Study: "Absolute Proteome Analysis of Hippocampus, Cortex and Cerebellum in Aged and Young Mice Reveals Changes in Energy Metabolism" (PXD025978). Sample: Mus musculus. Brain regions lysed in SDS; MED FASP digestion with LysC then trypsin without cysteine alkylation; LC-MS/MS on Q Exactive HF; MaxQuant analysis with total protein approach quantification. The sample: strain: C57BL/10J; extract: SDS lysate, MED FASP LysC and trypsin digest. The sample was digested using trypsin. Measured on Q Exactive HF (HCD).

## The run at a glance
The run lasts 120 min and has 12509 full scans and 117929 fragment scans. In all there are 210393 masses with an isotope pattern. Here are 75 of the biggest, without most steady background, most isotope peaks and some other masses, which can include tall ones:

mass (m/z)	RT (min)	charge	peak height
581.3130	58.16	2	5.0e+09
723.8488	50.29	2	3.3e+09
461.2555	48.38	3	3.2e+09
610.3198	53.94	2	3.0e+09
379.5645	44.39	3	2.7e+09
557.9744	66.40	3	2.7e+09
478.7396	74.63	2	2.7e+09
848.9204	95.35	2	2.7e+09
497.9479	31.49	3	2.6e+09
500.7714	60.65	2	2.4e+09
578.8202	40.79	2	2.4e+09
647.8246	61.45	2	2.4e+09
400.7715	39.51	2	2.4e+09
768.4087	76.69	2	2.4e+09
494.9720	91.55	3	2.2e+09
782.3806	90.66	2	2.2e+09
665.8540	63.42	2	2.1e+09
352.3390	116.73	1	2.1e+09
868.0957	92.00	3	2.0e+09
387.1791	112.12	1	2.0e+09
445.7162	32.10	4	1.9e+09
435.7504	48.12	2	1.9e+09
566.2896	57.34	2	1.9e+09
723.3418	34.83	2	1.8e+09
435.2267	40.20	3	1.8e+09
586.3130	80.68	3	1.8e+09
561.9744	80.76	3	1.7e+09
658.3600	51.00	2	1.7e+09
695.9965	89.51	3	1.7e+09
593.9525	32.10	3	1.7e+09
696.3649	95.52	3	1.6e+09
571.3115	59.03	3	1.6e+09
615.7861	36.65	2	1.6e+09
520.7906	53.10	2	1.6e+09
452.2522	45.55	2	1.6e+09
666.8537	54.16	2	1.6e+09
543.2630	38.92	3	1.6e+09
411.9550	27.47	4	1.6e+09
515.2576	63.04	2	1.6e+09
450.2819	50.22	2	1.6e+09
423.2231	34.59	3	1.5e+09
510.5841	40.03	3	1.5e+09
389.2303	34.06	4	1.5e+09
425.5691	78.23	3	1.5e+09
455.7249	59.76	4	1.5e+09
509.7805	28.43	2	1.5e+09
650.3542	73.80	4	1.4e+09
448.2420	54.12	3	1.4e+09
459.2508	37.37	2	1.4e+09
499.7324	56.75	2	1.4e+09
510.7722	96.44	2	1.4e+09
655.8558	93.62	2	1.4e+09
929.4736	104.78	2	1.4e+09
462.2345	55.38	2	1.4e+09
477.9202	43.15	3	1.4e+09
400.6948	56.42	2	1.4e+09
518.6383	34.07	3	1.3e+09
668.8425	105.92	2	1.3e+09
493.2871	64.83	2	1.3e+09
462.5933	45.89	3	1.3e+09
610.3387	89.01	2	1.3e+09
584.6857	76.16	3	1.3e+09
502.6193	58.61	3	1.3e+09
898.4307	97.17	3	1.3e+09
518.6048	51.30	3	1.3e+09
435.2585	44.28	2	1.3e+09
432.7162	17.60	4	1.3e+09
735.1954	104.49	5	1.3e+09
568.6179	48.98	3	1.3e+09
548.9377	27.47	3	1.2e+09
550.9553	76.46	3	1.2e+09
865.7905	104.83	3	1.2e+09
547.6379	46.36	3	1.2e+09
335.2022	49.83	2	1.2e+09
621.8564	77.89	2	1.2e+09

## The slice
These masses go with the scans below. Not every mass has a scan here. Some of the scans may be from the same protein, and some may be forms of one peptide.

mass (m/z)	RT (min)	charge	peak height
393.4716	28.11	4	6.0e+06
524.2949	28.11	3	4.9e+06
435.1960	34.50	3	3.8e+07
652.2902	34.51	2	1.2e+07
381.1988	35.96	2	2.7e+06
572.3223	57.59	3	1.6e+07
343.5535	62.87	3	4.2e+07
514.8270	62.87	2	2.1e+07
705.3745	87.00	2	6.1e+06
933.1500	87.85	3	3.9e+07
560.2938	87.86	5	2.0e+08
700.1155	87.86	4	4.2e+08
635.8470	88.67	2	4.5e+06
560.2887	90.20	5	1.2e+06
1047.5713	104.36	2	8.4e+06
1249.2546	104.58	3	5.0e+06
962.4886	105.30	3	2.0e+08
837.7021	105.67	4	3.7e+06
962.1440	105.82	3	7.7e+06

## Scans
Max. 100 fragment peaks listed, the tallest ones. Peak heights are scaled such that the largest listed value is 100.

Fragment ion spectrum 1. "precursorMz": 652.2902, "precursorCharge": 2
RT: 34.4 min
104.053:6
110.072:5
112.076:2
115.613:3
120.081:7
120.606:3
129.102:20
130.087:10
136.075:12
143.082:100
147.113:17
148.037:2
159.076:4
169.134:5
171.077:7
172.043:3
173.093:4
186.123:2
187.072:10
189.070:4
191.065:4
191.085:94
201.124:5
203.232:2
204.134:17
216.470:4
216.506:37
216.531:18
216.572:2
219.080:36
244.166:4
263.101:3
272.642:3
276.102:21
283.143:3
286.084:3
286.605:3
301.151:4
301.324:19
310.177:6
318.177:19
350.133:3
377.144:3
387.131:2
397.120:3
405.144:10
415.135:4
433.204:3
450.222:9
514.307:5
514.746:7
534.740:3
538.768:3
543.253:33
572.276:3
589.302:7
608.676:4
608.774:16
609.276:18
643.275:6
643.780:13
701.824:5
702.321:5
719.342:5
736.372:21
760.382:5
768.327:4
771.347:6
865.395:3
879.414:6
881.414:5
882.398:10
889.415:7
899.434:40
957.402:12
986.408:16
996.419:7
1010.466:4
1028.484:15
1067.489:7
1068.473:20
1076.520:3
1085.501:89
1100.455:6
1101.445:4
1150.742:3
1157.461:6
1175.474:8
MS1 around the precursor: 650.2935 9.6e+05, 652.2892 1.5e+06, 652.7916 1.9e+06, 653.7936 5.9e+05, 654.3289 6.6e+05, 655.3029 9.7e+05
Peak annotations: 104.053 Imm-M; 120.081 Imm-F; 129.102 y1-H2O; 130.087 y1-NH3; 136.075 Imm-Y; 147.113 y1; 159.076 internal-GE-CO; 186.123 y2-H2O; 187.072 internal-GE; 189.070 internal-MG; 191.085 a2; 204.134 y2; 219.080 b2; 276.102 b3; 301.151 y3-NH3; 318.177 y3; 350.133 internal-GEY; 387.131 b4-H2O; 405.144 b4; 433.204 y4; 450.222 y7++; 514.746 y8++; 534.740 y9-NH3++; 543.253 y9++; 572.276 y5-NH3; 589.302 y5; 608.774 y10++; 609.276 y10++ isotope; 643.780 precursor-NH3++; 719.342 y6-NH3; 736.372 y6; 899.434 y7; 986.408 b8; 1010.466 y8-H2O; 1028.484 y8; 1067.489 y9-H2O; 1068.473 y9-NH3; 1085.501 y9; 1100.455 b9; 1157.461 b10
Peptide: SMGEYFRDNGK [almost certain]

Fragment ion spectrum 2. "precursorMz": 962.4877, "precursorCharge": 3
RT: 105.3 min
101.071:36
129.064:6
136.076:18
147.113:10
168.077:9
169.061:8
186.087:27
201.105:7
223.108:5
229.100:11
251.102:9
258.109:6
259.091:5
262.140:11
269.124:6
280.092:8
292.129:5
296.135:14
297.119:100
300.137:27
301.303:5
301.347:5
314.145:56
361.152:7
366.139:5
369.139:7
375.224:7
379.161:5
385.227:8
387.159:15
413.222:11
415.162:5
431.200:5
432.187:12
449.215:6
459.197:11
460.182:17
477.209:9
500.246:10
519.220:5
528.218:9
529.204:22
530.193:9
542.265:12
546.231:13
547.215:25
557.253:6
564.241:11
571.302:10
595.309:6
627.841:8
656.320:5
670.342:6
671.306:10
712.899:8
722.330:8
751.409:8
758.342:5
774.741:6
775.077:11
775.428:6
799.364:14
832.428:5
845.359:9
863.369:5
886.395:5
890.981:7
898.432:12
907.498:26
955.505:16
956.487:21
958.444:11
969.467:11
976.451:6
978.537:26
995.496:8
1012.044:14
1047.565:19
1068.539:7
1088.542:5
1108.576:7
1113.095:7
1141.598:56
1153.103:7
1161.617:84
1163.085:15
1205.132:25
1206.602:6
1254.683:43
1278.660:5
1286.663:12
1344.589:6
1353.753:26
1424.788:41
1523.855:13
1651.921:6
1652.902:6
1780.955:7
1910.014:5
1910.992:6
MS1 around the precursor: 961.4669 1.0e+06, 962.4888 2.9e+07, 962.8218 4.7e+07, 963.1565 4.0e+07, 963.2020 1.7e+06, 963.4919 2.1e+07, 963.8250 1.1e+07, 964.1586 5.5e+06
Peak annotations: 101.071 a1; 129.064 internal-AG; 136.076 Imm-Y; 147.113 y1; 168.077 b2-H2O; 169.061 b2-NH3; 186.087 b2; 201.105 internal-PM-CO; 223.108 internal-YS-CO; 229.100 internal-PM; 251.102 internal-YS; 258.109 internal-EQ; 259.091 internal-EE; 262.140 y2; 292.129 internal-QY; 296.135 b3-H2O; 297.119 b3-NH3; 300.137 internal-PMA; 314.145 b3; 361.152 internal-QYS-H2O; 375.224 y3; 379.161 internal-QYS; 413.222 internal-PMAI; 449.215 a4; 459.197 b4-H2O; 460.182 b4-NH3; 477.209 b4; 542.265 internal-PMAIE; 546.231 b5-H2O; 547.215 b5-NH3; 564.241 b5; 571.302 y10++; 595.309 y5; 627.841 y11++; 671.306 internal-PMAIEE; 712.899 y13++; 751.409 y6; 845.359 b8-H2O; 863.369 b8; 890.981 y16++; 907.498 y8; 955.505 y17++; 956.487 precursor-H2O+++; 958.444 b9-H2O; 976.451 b9; 978.537 y9; 1012.044 y18++; 1047.565 y19++; 1113.095 y20++; 1141.598 y10; 1153.103 y21-NH3++; 1161.617 y21++; 1205.132 y22++; 1254.683 y11; 1286.663 y23++; 1344.589 b12-H2O; 1353.753 y12; 1424.788 y13; 1523.855 y14; 1651.921 y15; 1780.955 y16; 1910.014 y17
Peptide: QGQYSPMAIEEQVAVIYAGVRGYLDK [almost certain]

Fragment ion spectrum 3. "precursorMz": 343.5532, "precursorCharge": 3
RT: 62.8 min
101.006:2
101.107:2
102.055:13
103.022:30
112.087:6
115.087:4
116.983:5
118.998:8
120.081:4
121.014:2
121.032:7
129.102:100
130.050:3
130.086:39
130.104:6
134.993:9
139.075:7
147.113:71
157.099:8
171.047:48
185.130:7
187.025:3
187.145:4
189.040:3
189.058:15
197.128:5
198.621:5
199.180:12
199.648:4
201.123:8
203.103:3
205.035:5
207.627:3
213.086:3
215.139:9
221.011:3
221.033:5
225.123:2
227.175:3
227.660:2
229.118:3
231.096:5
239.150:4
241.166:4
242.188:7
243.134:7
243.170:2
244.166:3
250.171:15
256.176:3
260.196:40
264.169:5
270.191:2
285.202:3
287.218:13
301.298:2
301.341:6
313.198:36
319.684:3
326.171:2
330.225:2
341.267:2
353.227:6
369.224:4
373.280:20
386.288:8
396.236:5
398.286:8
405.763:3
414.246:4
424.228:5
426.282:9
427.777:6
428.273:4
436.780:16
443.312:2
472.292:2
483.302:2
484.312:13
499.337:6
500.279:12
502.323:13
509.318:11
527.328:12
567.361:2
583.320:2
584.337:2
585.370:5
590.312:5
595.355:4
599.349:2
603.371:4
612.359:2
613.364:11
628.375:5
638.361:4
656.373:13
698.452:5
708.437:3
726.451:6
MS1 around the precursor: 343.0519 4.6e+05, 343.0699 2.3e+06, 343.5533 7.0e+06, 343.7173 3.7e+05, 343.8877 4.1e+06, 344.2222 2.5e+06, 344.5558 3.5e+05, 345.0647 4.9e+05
Peak annotations: 101.107 Imm-K; 102.055 Imm-E; 112.087 Imm-R-NH3; 129.102 a2; 130.086 y1-NH3; 130.104 a2 isotope; 147.113 y1; 157.099 b2; 187.145 y3++; 197.128 internal-LT-H2O; 199.180 internal-LL-CO; 203.103 internal-TE-CO; 213.086 internal-TE-H2O; 215.139 internal-LT; 225.123 internal-EL-H2O; 227.175 internal-LL; 231.096 internal-TE; 242.188 y2-H2O; 243.134 internal-EL; 243.170 y2-NH3; 256.176 internal-VR; 260.196 y2; 264.169 b5++; 270.191 internal-RL; 285.202 a3; 313.198 b3; 319.684 b6-H2O++; 373.280 y3; 398.286 a4; 426.282 b4; 427.777 y7-H2O++; 428.273 y7-NH3++; 436.780 y7++; 484.312 y4-H2O; 499.337 a5; 500.279 internal-RLTE; 502.323 y4; 509.318 b5-H2O; 527.328 b5; 603.371 y5; 628.375 a6; 638.361 b6-H2O; 656.373 b6
Peptide: GVRLTELLK [almost certain]

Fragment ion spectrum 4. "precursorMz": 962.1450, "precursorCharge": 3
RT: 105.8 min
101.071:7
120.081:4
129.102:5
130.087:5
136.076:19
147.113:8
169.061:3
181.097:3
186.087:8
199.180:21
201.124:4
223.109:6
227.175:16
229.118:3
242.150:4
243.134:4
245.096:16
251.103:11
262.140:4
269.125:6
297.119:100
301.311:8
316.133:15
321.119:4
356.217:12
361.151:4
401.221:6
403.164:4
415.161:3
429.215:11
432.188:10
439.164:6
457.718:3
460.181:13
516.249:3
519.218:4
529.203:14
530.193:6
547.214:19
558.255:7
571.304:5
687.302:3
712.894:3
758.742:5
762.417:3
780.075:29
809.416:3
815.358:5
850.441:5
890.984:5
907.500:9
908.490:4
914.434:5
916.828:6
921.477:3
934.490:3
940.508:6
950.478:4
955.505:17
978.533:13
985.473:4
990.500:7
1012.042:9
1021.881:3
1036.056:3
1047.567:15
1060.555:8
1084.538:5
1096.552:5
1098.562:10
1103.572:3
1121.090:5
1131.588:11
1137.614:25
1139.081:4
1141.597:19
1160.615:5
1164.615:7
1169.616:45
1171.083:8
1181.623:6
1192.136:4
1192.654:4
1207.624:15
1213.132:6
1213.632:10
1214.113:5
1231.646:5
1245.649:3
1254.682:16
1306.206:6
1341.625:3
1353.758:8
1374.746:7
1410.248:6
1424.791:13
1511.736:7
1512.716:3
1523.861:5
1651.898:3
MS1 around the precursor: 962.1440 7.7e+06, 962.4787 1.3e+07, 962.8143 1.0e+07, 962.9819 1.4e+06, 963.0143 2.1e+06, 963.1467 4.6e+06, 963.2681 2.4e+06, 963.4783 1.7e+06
Relative to scan 2, this peptide measures about 1.03 Da lighter. Shared peaks include that scan's y13, y13++, y14, y15, y16++, y17++, y18++ and y19++.
Peak annotations: 101.071 Imm-Q; 129.102 y1-H2O; 130.087 y1-NH3; 136.076 Imm-Y; 147.113 y1; 169.061 b2; 186.087 internal-GQ; 201.124 internal-LD-CO; 223.109 internal-YS-CO; 229.118 internal-LD; 243.134 internal-IE; 245.096 internal-PM(+15.99); 251.103 internal-YS; 262.140 y2; 269.125 a3; 297.119 b3; 316.133 internal-PM(+15.99)A; 403.164 internal-SPM(+15.99)A; 429.215 internal-PM(+15.99)AI; 432.188 a4; 460.181 b4; 519.218 a5; 529.203 b5-H2O; 530.193 b5-NH3; 547.214 b5; 558.255 internal-PM(+15.99)AIE; 571.304 y10++; 687.302 internal-PM(+15.99)AIEE; 712.894 y13++; 890.984 y16++; 907.500 y8; 955.505 y17++; 978.533 y9; 1012.042 y18++; 1047.567 y19++; 1121.090 y20++; 1137.614 y21-CH4SO++; 1141.597 y10; 1160.615 y21-H2O++; 1169.616 y21++; 1213.132 y22++; 1213.632 y22++ isotope; 1254.682 y11; 1353.758 y12; 1424.791 y13; 1523.861 y14; 1651.898 y15
Peptide: (-17.03)-QGQYSPM(+15.99)AIEEQVAVIYAGVRGYLDK [almost certain]

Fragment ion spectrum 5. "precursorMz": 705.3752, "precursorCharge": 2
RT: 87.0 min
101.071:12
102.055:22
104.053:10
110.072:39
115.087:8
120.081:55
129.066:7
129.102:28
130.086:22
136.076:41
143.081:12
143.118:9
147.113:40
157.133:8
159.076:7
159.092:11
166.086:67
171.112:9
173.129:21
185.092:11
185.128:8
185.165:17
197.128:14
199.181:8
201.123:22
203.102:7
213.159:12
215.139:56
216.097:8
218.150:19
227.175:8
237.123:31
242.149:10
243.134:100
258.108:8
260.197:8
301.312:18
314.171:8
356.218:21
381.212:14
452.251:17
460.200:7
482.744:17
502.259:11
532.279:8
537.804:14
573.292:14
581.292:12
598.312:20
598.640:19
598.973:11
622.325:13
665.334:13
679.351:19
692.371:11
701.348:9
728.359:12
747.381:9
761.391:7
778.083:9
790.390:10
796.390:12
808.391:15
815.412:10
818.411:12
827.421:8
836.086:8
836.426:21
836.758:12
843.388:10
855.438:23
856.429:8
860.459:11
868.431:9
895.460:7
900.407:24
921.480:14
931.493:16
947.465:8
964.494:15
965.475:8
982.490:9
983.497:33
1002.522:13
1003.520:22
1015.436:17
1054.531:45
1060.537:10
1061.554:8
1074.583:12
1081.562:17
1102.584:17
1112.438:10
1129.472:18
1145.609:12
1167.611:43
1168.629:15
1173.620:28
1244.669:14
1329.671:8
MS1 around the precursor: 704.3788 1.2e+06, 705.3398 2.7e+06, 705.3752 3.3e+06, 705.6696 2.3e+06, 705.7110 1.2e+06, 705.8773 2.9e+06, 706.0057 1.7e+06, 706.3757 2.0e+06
Peak annotations: 101.071 Imm-Q; 102.055 Imm-E; 120.081 Imm-F; 136.076 Imm-Y; 166.086 y1; 215.139 a2; 237.123 y2; 242.149 internal-VAA; 243.134 b2; 314.171 internal-ELA; 356.218 b3; 502.259 b8++; 692.371 y6; 701.348 b6-NH3; 855.438 y7; 965.475 y8-H2O; 983.497 y8; 1003.520 b8; 1054.531 y9; 1102.584 b9; 1167.611 y10; 1173.620 b10; 1244.669 b11
Peptide: LELAQYREVAAF [almost certain]

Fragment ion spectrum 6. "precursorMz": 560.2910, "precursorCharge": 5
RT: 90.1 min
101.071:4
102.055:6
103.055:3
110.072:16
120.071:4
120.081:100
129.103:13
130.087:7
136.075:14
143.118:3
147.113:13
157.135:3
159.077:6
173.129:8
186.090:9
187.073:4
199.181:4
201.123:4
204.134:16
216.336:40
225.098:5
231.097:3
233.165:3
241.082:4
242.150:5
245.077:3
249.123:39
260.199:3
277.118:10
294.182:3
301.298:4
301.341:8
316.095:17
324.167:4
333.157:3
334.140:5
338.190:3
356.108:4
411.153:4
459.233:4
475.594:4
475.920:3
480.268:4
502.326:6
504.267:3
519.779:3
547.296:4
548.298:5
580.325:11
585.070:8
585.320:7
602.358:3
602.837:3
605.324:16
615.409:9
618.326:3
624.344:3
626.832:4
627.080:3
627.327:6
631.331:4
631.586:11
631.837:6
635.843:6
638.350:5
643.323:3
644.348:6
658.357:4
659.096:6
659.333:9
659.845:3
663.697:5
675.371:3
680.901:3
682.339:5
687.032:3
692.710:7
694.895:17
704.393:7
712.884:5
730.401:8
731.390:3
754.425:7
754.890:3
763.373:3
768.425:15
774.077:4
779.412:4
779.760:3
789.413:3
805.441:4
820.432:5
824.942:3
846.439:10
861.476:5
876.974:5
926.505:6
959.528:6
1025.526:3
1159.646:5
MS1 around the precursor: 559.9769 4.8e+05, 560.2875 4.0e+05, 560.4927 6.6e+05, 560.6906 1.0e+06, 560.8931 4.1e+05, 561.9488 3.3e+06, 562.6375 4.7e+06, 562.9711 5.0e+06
Peak annotations: 101.071 Imm-Q; 102.055 Imm-E; 110.072 Imm-H; 120.081 Imm-F; 129.103 y1-H2O; 130.087 y1-NH3; 147.113 y1; 173.129 internal-LS-CO; 201.123 internal-LS; 204.134 y2; 225.098 internal-SH; 249.123 a2; 277.118 b2; 324.167 internal-SHV; 333.157 internal-NAF; 338.190 y6++; 475.594 y13+++; 480.268 y9++; 547.296 y15+++; 580.325 y11++; 635.843 y12-NH3++; 644.348 y12++; 658.357 y6-NH3; 663.697 y18+++; 675.371 y6; 692.710 y19+++; 712.884 y13++; 730.401 y20+++; 779.412 y21+++; 789.413 y7; 820.432 y15++; 846.439 y8; 876.974 y16++; 926.505 y17++; 959.528 y9; 1159.646 y11
Peptide: FENAFLSHVISQHQSLLGNIRSDGK [almost certain]

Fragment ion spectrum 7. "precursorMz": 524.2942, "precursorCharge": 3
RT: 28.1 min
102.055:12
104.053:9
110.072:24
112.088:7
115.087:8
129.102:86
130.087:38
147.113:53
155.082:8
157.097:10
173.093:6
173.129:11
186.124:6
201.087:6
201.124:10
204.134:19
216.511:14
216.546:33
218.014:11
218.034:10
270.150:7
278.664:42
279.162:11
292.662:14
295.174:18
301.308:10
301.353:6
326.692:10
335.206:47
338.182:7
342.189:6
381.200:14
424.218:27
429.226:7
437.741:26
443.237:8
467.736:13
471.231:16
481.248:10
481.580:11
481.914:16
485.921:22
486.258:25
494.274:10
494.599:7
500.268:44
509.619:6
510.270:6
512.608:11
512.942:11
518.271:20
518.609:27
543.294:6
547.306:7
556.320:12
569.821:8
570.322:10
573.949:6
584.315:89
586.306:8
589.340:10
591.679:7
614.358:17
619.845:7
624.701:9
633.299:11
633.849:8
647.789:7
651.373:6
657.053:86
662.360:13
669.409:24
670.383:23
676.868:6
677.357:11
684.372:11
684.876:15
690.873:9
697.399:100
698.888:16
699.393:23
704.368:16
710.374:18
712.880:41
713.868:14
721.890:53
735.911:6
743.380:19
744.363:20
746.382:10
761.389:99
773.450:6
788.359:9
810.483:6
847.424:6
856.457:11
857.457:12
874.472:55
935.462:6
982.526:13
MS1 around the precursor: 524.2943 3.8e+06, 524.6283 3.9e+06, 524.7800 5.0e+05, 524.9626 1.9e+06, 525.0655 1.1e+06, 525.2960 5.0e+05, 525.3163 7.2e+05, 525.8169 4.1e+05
Peak annotations: 102.055 Imm-E; 112.088 Imm-R-NH3; 129.102 y1-H2O; 130.087 y1-NH3; 147.113 y1; 186.124 y2-H2O; 204.134 y2; 292.662 b5++; 295.174 y5++; 342.189 b3; 381.200 y7++; 429.226 y8-NH3++; 437.741 y8++; 443.237 a4; 471.231 b4; 556.320 a5; 569.821 b10++; 570.322 b10++ isotope; 584.315 b5; 589.340 y5; 633.849 b11++; 669.409 a6; 684.372 b12++; 684.876 b12++ isotope; 697.399 b6; 704.368 y6; 712.880 b13++; 743.380 y7-H2O; 744.363 y7-NH3; 761.389 y7; 810.483 b7; 856.457 y8-H2O; 857.457 y8-H2O isotope; 874.472 y8; 982.526 b9
Peptide: GQRELIIGDRQTGK [almost certain]

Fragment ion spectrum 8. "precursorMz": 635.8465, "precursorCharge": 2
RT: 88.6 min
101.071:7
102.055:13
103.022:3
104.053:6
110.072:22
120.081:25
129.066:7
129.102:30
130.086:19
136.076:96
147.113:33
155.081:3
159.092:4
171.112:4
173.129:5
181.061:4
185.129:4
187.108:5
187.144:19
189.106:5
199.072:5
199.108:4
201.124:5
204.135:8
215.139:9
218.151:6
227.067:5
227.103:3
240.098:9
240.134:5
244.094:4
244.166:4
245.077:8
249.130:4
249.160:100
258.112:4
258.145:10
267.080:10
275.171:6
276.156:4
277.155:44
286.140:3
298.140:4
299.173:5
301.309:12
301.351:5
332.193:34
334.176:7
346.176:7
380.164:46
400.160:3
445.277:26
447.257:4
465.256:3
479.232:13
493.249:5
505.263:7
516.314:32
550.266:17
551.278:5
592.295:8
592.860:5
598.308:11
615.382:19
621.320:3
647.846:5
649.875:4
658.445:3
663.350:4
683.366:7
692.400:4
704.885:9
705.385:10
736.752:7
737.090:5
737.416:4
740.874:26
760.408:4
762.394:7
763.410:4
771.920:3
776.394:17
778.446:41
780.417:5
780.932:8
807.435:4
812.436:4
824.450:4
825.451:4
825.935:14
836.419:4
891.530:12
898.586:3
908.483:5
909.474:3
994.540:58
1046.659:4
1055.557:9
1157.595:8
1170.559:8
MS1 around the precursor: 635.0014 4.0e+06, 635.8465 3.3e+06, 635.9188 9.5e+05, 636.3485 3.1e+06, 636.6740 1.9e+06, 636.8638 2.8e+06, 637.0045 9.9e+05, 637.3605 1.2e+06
Peak annotations: 101.071 Imm-Q; 129.102 y1-H2O; 130.086 y1-NH3; 136.076 Imm-Y; 147.113 y1; 171.112 internal-VA; 185.129 internal-AI; 249.160 a2; 258.145 y2-NH3; 267.080 internal-YC; 275.171 y2; 277.155 b2; 299.173 internal-IGQ; 332.193 y3; 334.176 internal-YVA; 380.164 b3; 445.277 y4; 447.257 internal-IYVA; 465.256 a4; 479.232 internal-CIYV; 493.249 b4; 516.314 y5; 615.382 y6; 778.446 y7; 891.530 y8; 994.540 y9; 1157.595 y10
Peptide: LYCIYVAIGQK [almost certain]

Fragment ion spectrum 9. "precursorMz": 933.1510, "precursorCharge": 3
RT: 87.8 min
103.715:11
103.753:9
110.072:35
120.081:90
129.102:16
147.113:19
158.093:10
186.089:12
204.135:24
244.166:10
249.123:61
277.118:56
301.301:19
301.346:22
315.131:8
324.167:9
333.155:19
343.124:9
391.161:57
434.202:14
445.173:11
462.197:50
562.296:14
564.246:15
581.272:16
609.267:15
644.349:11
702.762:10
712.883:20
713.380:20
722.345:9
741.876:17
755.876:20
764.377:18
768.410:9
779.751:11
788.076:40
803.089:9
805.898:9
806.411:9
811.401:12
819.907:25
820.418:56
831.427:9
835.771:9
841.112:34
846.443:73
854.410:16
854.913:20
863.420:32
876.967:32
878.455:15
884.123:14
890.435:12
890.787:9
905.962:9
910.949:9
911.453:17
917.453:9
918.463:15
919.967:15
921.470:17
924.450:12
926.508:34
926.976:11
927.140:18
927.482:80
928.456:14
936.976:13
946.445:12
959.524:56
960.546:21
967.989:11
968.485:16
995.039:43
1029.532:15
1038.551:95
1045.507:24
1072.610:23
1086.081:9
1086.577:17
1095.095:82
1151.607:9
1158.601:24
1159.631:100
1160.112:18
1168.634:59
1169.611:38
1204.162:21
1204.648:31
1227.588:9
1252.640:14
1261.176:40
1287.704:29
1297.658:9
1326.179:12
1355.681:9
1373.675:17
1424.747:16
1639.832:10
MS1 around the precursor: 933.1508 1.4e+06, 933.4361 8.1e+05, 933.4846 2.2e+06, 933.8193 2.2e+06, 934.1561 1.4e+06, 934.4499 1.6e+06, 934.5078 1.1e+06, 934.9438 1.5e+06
The same neutral mass as scan 6, at another charge, but 2 min earlier. The peaks in common include that scan's y8, y9, y11, y12++, y13++, y15++, y16++ and y17++.
Peak annotations: 110.072 Imm-H; 120.081 Imm-F; 129.102 y1-H2O; 147.113 y1; 158.093 internal-NA-CO; 186.089 internal-NA; 204.135 y2; 249.123 a2; 277.118 b2; 315.131 internal-ENA; 324.167 internal-SHV; 333.155 internal-NAF; 391.161 b3; 434.202 a4; 445.173 b4-NH3; 462.197 b4; 562.296 y5; 581.272 a5; 609.267 b5; 644.349 y12++; 712.883 y13++; 713.380 y13++ isotope; 722.345 b6; 755.876 b13++; 768.410 y14-NH3++; 811.401 b14-NH3++; 819.907 b14++; 820.418 y15++; 841.112 y23+++; 846.443 y8; 854.410 b15-H2O++; 854.913 b15-NH3++; 863.420 b15++; 876.967 y16++; 884.123 y24+++; 910.949 b16-H2O++; 911.453 b16-NH3++; 919.967 b16++; 926.508 y17++; 927.140 precursor-H2O+++; 927.482 precursor-NH3+++; 946.445 b8; 959.524 y9; 967.989 b17-NH3++; 968.485 b17-NH3++ isotope; 995.039 y18++; 1029.532 y19-H2O++; 1038.551 y19++; 1045.507 b9; 1072.610 y10; 1086.081 y20-H2O++; 1086.577 y20-NH3++; 1095.095 y20++; 1158.601 b10; 1159.631 y11; 1160.112 y21-NH3++; 1168.634 y21++; 1204.162 y22++; 1252.640 y23-NH3++; 1261.176 y23++; 1287.704 y12; 1297.658 b23++; 1326.179 b24++; 1355.681 b12-H2O; 1373.675 b12; 1424.747 y13; 1639.832 y15
Peptide: FENAFLSHVISQHQSLLGNIRSDGK [almost certain]

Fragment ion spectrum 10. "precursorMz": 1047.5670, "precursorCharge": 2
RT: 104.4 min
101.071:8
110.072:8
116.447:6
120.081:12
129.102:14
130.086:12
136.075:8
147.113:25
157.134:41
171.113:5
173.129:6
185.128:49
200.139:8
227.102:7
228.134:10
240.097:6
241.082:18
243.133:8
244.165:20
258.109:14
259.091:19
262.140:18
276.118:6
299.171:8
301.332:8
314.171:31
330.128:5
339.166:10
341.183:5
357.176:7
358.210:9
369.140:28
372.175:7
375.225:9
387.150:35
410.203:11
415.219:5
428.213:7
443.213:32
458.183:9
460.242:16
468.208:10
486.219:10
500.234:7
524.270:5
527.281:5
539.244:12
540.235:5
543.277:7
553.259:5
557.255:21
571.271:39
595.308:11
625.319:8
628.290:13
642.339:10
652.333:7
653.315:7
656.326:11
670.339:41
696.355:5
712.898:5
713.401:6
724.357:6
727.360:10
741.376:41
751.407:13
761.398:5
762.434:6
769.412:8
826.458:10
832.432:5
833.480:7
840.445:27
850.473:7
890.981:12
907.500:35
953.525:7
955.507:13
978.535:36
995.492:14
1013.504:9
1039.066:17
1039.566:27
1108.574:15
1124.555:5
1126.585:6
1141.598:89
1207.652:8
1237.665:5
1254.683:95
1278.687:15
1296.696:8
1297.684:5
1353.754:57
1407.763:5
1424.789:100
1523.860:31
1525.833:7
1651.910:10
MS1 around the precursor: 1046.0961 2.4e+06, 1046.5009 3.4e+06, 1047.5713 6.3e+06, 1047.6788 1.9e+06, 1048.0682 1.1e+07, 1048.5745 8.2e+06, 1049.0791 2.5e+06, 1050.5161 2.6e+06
Relative to scan 2, this peptide measures about 791.32 Da lighter. The peaks in common include that scan's y11, y12, y13, y13++, y14, y15, y16++ and y17++. Moved by the same mass: scan 2's b9 to 185.128 (b2 here).
Peak annotations: 101.071 Imm-Q; 129.102 y1-H2O; 130.086 y1-NH3; 136.075 Imm-Y; 147.113 y1; 157.134 a2; 171.113 internal-VA; 185.128 b2; 200.139 internal-QV-CO; 228.134 internal-QV; 240.097 internal-EQ-H2O; 241.082 internal-EE-H2O; 243.133 internal-IE; 258.109 internal-EQ; 259.091 internal-EE; 262.140 y2; 299.171 internal-QVA; 314.171 b3; 339.166 internal-EQV-H2O; 357.176 internal-EQV; 369.140 internal-EEQ-H2O; 372.175 internal-IEE; 375.225 y3; 387.150 internal-EEQ; 415.219 a4; 428.213 internal-EQVA; 443.213 b4; 486.219 internal-EEQV; 500.234 internal-IEEQ; 543.277 a5; 553.259 b5-H2O; 571.271 b5; 595.308 y5; 652.333 b6-H2O; 653.315 b6-NH3; 670.339 b6; 712.898 y13++; 713.401 y13++ isotope; 724.357 b7-NH3; 741.376 b7; 751.407 y6; 762.434 y14++; 826.458 y15++; 840.445 b8; 850.473 y7; 890.981 y16++; 907.500 y8; 953.525 b9; 955.507 y17++; 978.535 y9; 1141.598 y10; 1237.665 y11-NH3; 1254.683 y11; 1353.754 y12; 1407.763 y13-NH3; 1424.789 y13; 1523.860 y14; 1651.910 y15
Peptide: AIEEQVAVIYAGVRGYLDK [almost certain]

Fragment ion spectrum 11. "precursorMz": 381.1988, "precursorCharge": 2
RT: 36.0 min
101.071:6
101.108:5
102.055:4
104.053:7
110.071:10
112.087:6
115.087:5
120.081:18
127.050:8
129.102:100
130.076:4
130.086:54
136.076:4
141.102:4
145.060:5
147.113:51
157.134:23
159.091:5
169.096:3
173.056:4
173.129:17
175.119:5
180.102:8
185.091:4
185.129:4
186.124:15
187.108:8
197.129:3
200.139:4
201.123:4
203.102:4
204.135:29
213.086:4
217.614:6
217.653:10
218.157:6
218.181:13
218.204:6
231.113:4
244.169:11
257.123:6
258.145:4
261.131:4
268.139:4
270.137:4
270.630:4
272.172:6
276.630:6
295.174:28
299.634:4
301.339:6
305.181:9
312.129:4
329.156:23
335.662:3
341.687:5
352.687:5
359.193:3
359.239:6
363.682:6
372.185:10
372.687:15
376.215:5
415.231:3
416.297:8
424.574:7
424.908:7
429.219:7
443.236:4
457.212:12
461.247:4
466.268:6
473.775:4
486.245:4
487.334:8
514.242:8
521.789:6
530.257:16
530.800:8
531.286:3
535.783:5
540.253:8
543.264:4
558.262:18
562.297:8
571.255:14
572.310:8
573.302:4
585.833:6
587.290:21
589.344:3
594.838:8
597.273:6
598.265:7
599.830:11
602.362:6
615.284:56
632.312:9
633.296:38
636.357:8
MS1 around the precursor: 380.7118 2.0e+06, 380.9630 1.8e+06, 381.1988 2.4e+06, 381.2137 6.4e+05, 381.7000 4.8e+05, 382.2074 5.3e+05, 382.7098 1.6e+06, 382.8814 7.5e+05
Compared with scan 7, this peptide measures about 809.48 Da lighter. The peaks in common include scan 7's y1, y2, y5 and y5++.
Peak annotations: 101.071 Imm-Q; 101.108 Imm-K; 112.087 Imm-R-NH3; 129.102 y1-H2O; 130.086 y1-NH3; 145.060 a2; 147.113 y1; 173.056 b2; 186.124 y2-H2O; 187.108 y2-NH3; 204.135 y2; 270.630 b5-H2O++; 295.174 y5++; 299.634 b6-NH3++; 305.181 y3; 312.129 b3-NH3; 329.156 b3; 352.687 y6++; 372.687 precursor-NH3++; 415.231 y4-H2O; 429.219 a4; 443.236 internal-RQTG; 457.212 b4; 540.253 b5-H2O; 558.262 b5; 572.310 y5-NH3; 587.290 a6; 589.344 y5; 597.273 b6-H2O; 598.265 b6-NH3; 615.284 b6
Peptide: GDRQTGK [almost certain]

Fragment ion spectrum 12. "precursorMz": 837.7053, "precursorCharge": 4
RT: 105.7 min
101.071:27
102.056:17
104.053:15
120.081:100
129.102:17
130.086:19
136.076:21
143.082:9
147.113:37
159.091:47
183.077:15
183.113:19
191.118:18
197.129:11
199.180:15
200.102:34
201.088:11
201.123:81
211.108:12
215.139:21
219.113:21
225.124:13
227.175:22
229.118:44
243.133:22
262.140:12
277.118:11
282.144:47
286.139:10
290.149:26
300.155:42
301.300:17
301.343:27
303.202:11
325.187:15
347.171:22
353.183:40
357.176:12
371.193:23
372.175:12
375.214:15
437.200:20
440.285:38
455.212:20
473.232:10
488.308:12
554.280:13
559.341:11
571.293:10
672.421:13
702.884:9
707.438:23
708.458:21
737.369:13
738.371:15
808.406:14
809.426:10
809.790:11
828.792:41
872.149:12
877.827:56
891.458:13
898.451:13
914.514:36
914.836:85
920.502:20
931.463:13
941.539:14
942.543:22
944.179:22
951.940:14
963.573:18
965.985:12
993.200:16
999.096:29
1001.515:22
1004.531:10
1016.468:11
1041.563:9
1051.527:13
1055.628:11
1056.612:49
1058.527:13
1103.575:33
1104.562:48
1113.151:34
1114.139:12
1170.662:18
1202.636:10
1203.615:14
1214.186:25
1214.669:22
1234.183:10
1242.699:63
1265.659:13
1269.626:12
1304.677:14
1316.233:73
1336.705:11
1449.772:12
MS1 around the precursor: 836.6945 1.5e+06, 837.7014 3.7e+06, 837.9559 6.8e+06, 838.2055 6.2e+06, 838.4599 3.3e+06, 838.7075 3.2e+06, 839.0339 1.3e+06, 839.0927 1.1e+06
Peak annotations: 101.071 Imm-Q; 102.056 a1; 120.081 Imm-F; 129.102 y1-H2O; 130.086 y1-NH3; 143.082 internal-AA; 147.113 y1; 191.118 internal-AF-CO; 197.129 internal-LT-H2O; 199.180 internal-LL-CO; 200.102 internal-AQ; 201.123 a2; 211.108 b2-H2O; 215.139 internal-LT; 219.113 internal-AF; 225.124 internal-EL-H2O; 227.175 internal-LL; 229.118 b2; 243.133 internal-EL; 282.144 b3-H2O; 290.149 internal-AAF; 300.155 b3; 347.171 internal-FAQ; 353.183 b4-H2O; 371.193 b4; 571.293 b6-H2O; 809.790 y22+++; 828.792 y23+++; 877.827 y24+++; 920.502 y25+++; 944.179 y26+++; 963.573 y17++; 993.200 y27+++; 999.096 y18++; 1056.612 y19++; 1113.151 y20++; 1170.662 y21++; 1214.186 y22++; 1234.183 y23-NH3++; 1242.699 y23++; 1316.233 y24++
Peptide: EVAAFAQFGSDLDAATQQLLSRGVRLTELLK [highly likely]

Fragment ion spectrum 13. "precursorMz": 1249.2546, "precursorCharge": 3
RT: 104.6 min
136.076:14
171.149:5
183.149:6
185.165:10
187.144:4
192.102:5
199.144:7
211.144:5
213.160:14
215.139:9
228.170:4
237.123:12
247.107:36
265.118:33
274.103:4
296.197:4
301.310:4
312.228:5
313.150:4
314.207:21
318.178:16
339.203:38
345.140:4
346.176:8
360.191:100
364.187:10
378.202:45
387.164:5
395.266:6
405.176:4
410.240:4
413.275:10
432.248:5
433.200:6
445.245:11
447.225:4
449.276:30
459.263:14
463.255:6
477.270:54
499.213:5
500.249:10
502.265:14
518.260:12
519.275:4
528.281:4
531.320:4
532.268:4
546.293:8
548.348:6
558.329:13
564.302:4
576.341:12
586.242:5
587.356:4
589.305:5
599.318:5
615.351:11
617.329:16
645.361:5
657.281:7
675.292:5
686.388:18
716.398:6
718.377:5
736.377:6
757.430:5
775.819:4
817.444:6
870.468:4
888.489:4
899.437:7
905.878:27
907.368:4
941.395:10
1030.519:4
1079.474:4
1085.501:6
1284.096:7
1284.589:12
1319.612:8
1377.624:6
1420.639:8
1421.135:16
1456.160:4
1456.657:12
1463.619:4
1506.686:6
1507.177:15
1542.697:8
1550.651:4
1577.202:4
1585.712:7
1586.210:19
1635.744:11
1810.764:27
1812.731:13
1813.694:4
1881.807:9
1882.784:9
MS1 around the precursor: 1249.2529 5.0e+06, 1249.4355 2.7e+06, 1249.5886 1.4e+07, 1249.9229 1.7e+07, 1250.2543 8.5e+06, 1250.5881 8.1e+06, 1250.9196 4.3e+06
Against scan 1, this peptide measures about 2442.18 Da heavier. The peaks in common include scan 1's y3, y4, y5, y6, y7 and y9.
Peak annotations: 136.076 Imm-Y; 171.149 internal-VV-CO; 183.149 internal-PL-CO; 185.165 internal-IV-CO; 187.144 internal-TI-CO; 199.144 internal-VV; 211.144 internal-PL; 213.160 internal-IV; 215.139 internal-TI; 237.123 a2; 247.107 b2-H2O; 265.118 b2; 274.103 internal-ASD; 296.197 internal-TIV-H2O; 312.228 internal-IVV; 314.207 internal-TIV; 318.178 y3; 339.203 internal-PLQ; 345.140 internal-ASDA; 360.191 b3-H2O; 378.202 b3; 405.176 internal-PYSG; 410.240 internal-APLQ; 413.275 internal-TIVV; 433.200 y4; 445.245 internal-YLAP; 449.276 a4; 459.263 b4-H2O; 477.270 b4; 502.265 internal-PLQY; 548.348 a5; 558.329 b5-H2O; 576.341 b5; 589.305 y5; 615.351 internal-PLQYL; 645.361 b6-H2O; 686.388 internal-PLQYLA; 716.398 b7-H2O; 736.377 y6; 775.819 y14++; 817.444 b8-H2O; 888.489 b9-H2O; 899.437 y7; 905.878 y16++; 941.395 y17++; 1079.474 y19++; 1085.501 y9; 1284.096 y23++; 1284.589 y23++ isotope; 1319.612 y24++; 1420.639 y26++; 1421.135 y26++ isotope; 1456.160 y27++; 1463.619 y13; 1506.686 y28++; 1507.177 y28++ isotope; 1550.651 y14; 1577.202 y30-NH3++; 1585.712 y30++; 1586.210 y30++ isotope; 1810.764 y16; 1881.807 y17
Peptide: YTIVVSATASDAAPLQYLAPYSGCSMGEYFRDNGK [almost certain]

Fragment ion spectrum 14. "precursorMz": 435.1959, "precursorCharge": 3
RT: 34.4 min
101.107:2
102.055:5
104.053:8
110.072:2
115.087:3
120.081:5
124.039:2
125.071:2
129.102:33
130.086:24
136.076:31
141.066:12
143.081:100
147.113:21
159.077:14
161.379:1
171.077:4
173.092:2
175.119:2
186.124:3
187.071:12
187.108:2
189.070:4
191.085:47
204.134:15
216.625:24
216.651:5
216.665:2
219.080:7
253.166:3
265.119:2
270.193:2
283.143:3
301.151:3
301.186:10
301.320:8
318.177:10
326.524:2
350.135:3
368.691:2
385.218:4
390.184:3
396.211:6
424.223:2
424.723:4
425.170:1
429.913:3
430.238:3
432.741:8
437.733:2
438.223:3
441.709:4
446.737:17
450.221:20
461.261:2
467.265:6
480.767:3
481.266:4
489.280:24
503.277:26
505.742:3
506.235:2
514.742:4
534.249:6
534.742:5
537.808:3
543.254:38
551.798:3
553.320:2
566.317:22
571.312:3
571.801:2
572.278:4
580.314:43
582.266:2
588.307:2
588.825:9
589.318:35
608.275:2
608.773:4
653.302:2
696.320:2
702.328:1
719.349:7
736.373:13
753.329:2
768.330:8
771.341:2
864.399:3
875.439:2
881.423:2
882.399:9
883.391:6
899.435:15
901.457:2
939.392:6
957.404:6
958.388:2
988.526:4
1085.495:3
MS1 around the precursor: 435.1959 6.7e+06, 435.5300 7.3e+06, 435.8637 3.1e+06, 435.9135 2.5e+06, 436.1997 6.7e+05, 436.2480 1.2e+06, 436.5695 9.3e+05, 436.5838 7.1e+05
The same neutral mass as scan 1, at another charge and at about the same time. Shared peaks include that scan's y3, y6, y7, y7++, y8++, y9, y9++ and y10++.
Peak annotations: 101.107 Imm-K; 102.055 Imm-E; 104.053 Imm-M; 120.081 Imm-F; 129.102 y1-H2O; 130.086 y1-NH3; 136.076 Imm-Y; 147.113 y1; 186.124 y2-H2O; 187.108 y2-NH3; 191.085 a2; 204.134 y2; 219.080 b2; 301.151 y3-NH3; 318.177 y3; 350.135 internal-GEY; 368.691 y6++; 441.709 y7-NH3++; 450.221 y7++; 505.742 y8-H2O++; 514.742 y8++; 534.249 y9-H2O++; 534.742 y9-NH3++; 543.254 y9++; 572.278 y5-NH3; 582.266 internal-YFRD; 608.773 y10++; 719.349 y6-NH3; 736.373 y6; 881.423 y7-H2O; 899.435 y7; 1085.495 y9
Peptide: SMGEYFRDNGK [almost certain]

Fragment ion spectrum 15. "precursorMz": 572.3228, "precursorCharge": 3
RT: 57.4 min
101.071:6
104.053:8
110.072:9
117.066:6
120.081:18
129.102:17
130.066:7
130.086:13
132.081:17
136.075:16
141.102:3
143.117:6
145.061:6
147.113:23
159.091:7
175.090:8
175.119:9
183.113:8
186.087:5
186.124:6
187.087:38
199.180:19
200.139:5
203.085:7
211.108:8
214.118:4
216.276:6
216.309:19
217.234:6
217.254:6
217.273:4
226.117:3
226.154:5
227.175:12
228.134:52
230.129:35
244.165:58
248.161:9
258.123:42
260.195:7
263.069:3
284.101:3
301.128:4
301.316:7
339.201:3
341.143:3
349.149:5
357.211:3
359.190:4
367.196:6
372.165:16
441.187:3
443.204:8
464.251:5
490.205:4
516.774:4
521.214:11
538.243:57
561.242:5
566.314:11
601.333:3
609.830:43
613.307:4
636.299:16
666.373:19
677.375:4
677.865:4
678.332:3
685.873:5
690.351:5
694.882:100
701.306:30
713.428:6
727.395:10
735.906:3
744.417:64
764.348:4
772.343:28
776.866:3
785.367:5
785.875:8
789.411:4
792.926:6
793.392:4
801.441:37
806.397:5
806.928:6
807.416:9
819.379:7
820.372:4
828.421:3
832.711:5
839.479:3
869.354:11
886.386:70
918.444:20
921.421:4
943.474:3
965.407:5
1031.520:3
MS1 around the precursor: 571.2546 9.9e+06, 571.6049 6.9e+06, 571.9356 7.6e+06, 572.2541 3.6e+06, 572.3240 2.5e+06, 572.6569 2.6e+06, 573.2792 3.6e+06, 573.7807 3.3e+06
Peak annotations: 101.071 Imm-Q; 175.119 y1; 200.139 a2; 211.108 b2-NH3; 228.134 b2; 357.211 internal-VGLS; 367.196 b4-NH3; 566.314 y11++; 609.830 y12++; 666.373 y13++; 685.873 y14-H2O++; 690.351 y7; 694.882 y14++; 735.906 y15-NH3++; 744.417 y15++; 792.926 y16-NH3++; 801.441 y16++
Peptide: INVGLSVSRVGSAAQTR [almost certain]

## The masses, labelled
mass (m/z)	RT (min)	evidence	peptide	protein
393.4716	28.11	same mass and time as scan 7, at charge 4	GQRELIIGDRQTGK	Atp5f1a
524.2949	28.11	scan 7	GQRELIIGDRQTGK	Atp5f1a
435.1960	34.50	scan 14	SMGEYFRDNGK	Atp5f1a
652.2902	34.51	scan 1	SMGEYFRDNGK	Atp5f1a
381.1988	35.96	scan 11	GDRQTGK	Atp5f1a
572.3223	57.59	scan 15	INVGLSVSRVGSAAQTR	Atp5f1a
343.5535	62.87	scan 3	GVRLTELLK	Atp5f1a
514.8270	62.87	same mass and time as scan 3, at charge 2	GVRLTELLK	Atp5f1a
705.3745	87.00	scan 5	LELAQYREVAAF	Atp5f1a
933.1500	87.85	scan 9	FENAFLSHVISQHQSLLGNIRSDGK	Atp5f1a
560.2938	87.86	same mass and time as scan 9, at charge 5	FENAFLSHVISQHQSLLGNIRSDGK	Atp5f1a
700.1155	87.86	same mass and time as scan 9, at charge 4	FENAFLSHVISQHQSLLGNIRSDGK	Atp5f1a
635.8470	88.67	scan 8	LYCIYVAIGQK	Atp5f1a
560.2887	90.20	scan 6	FENAFLSHVISQHQSLLGNIRSDGK	Atp5f1a
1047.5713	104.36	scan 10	AIEEQVAVIYAGVRGYLDK	Atp5f1a
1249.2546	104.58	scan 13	YTIVVSATASDAAPLQYLAPYSGCSMGEYFRDNGK	Atp5f1a
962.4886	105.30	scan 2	QGQYSPMAIEEQVAVIYAGVRGYLDK	Atp5f1a
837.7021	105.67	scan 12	EVAAFAQFGSDLDAATQQLLSRGVRLTELLK	Atp5f1a
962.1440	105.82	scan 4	(-17.03)-QGQYSPM(+15.99)AIEEQVAVIYAGVRGYLDK	Atp5f1a

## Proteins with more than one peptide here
- Scans 1, 2, 3, 4, 5, 6, 7, 8, 9, 10, 11, 12, 13, 14 and 15: 12 peptides of ATP synthase F(1) complex subunit alpha, mitochondrial (Atp5f1a, Q03265). These scans cover residues 205-218, 242-252, 271-305, 408-424, 435-498 and 507-531 of its 553 residues.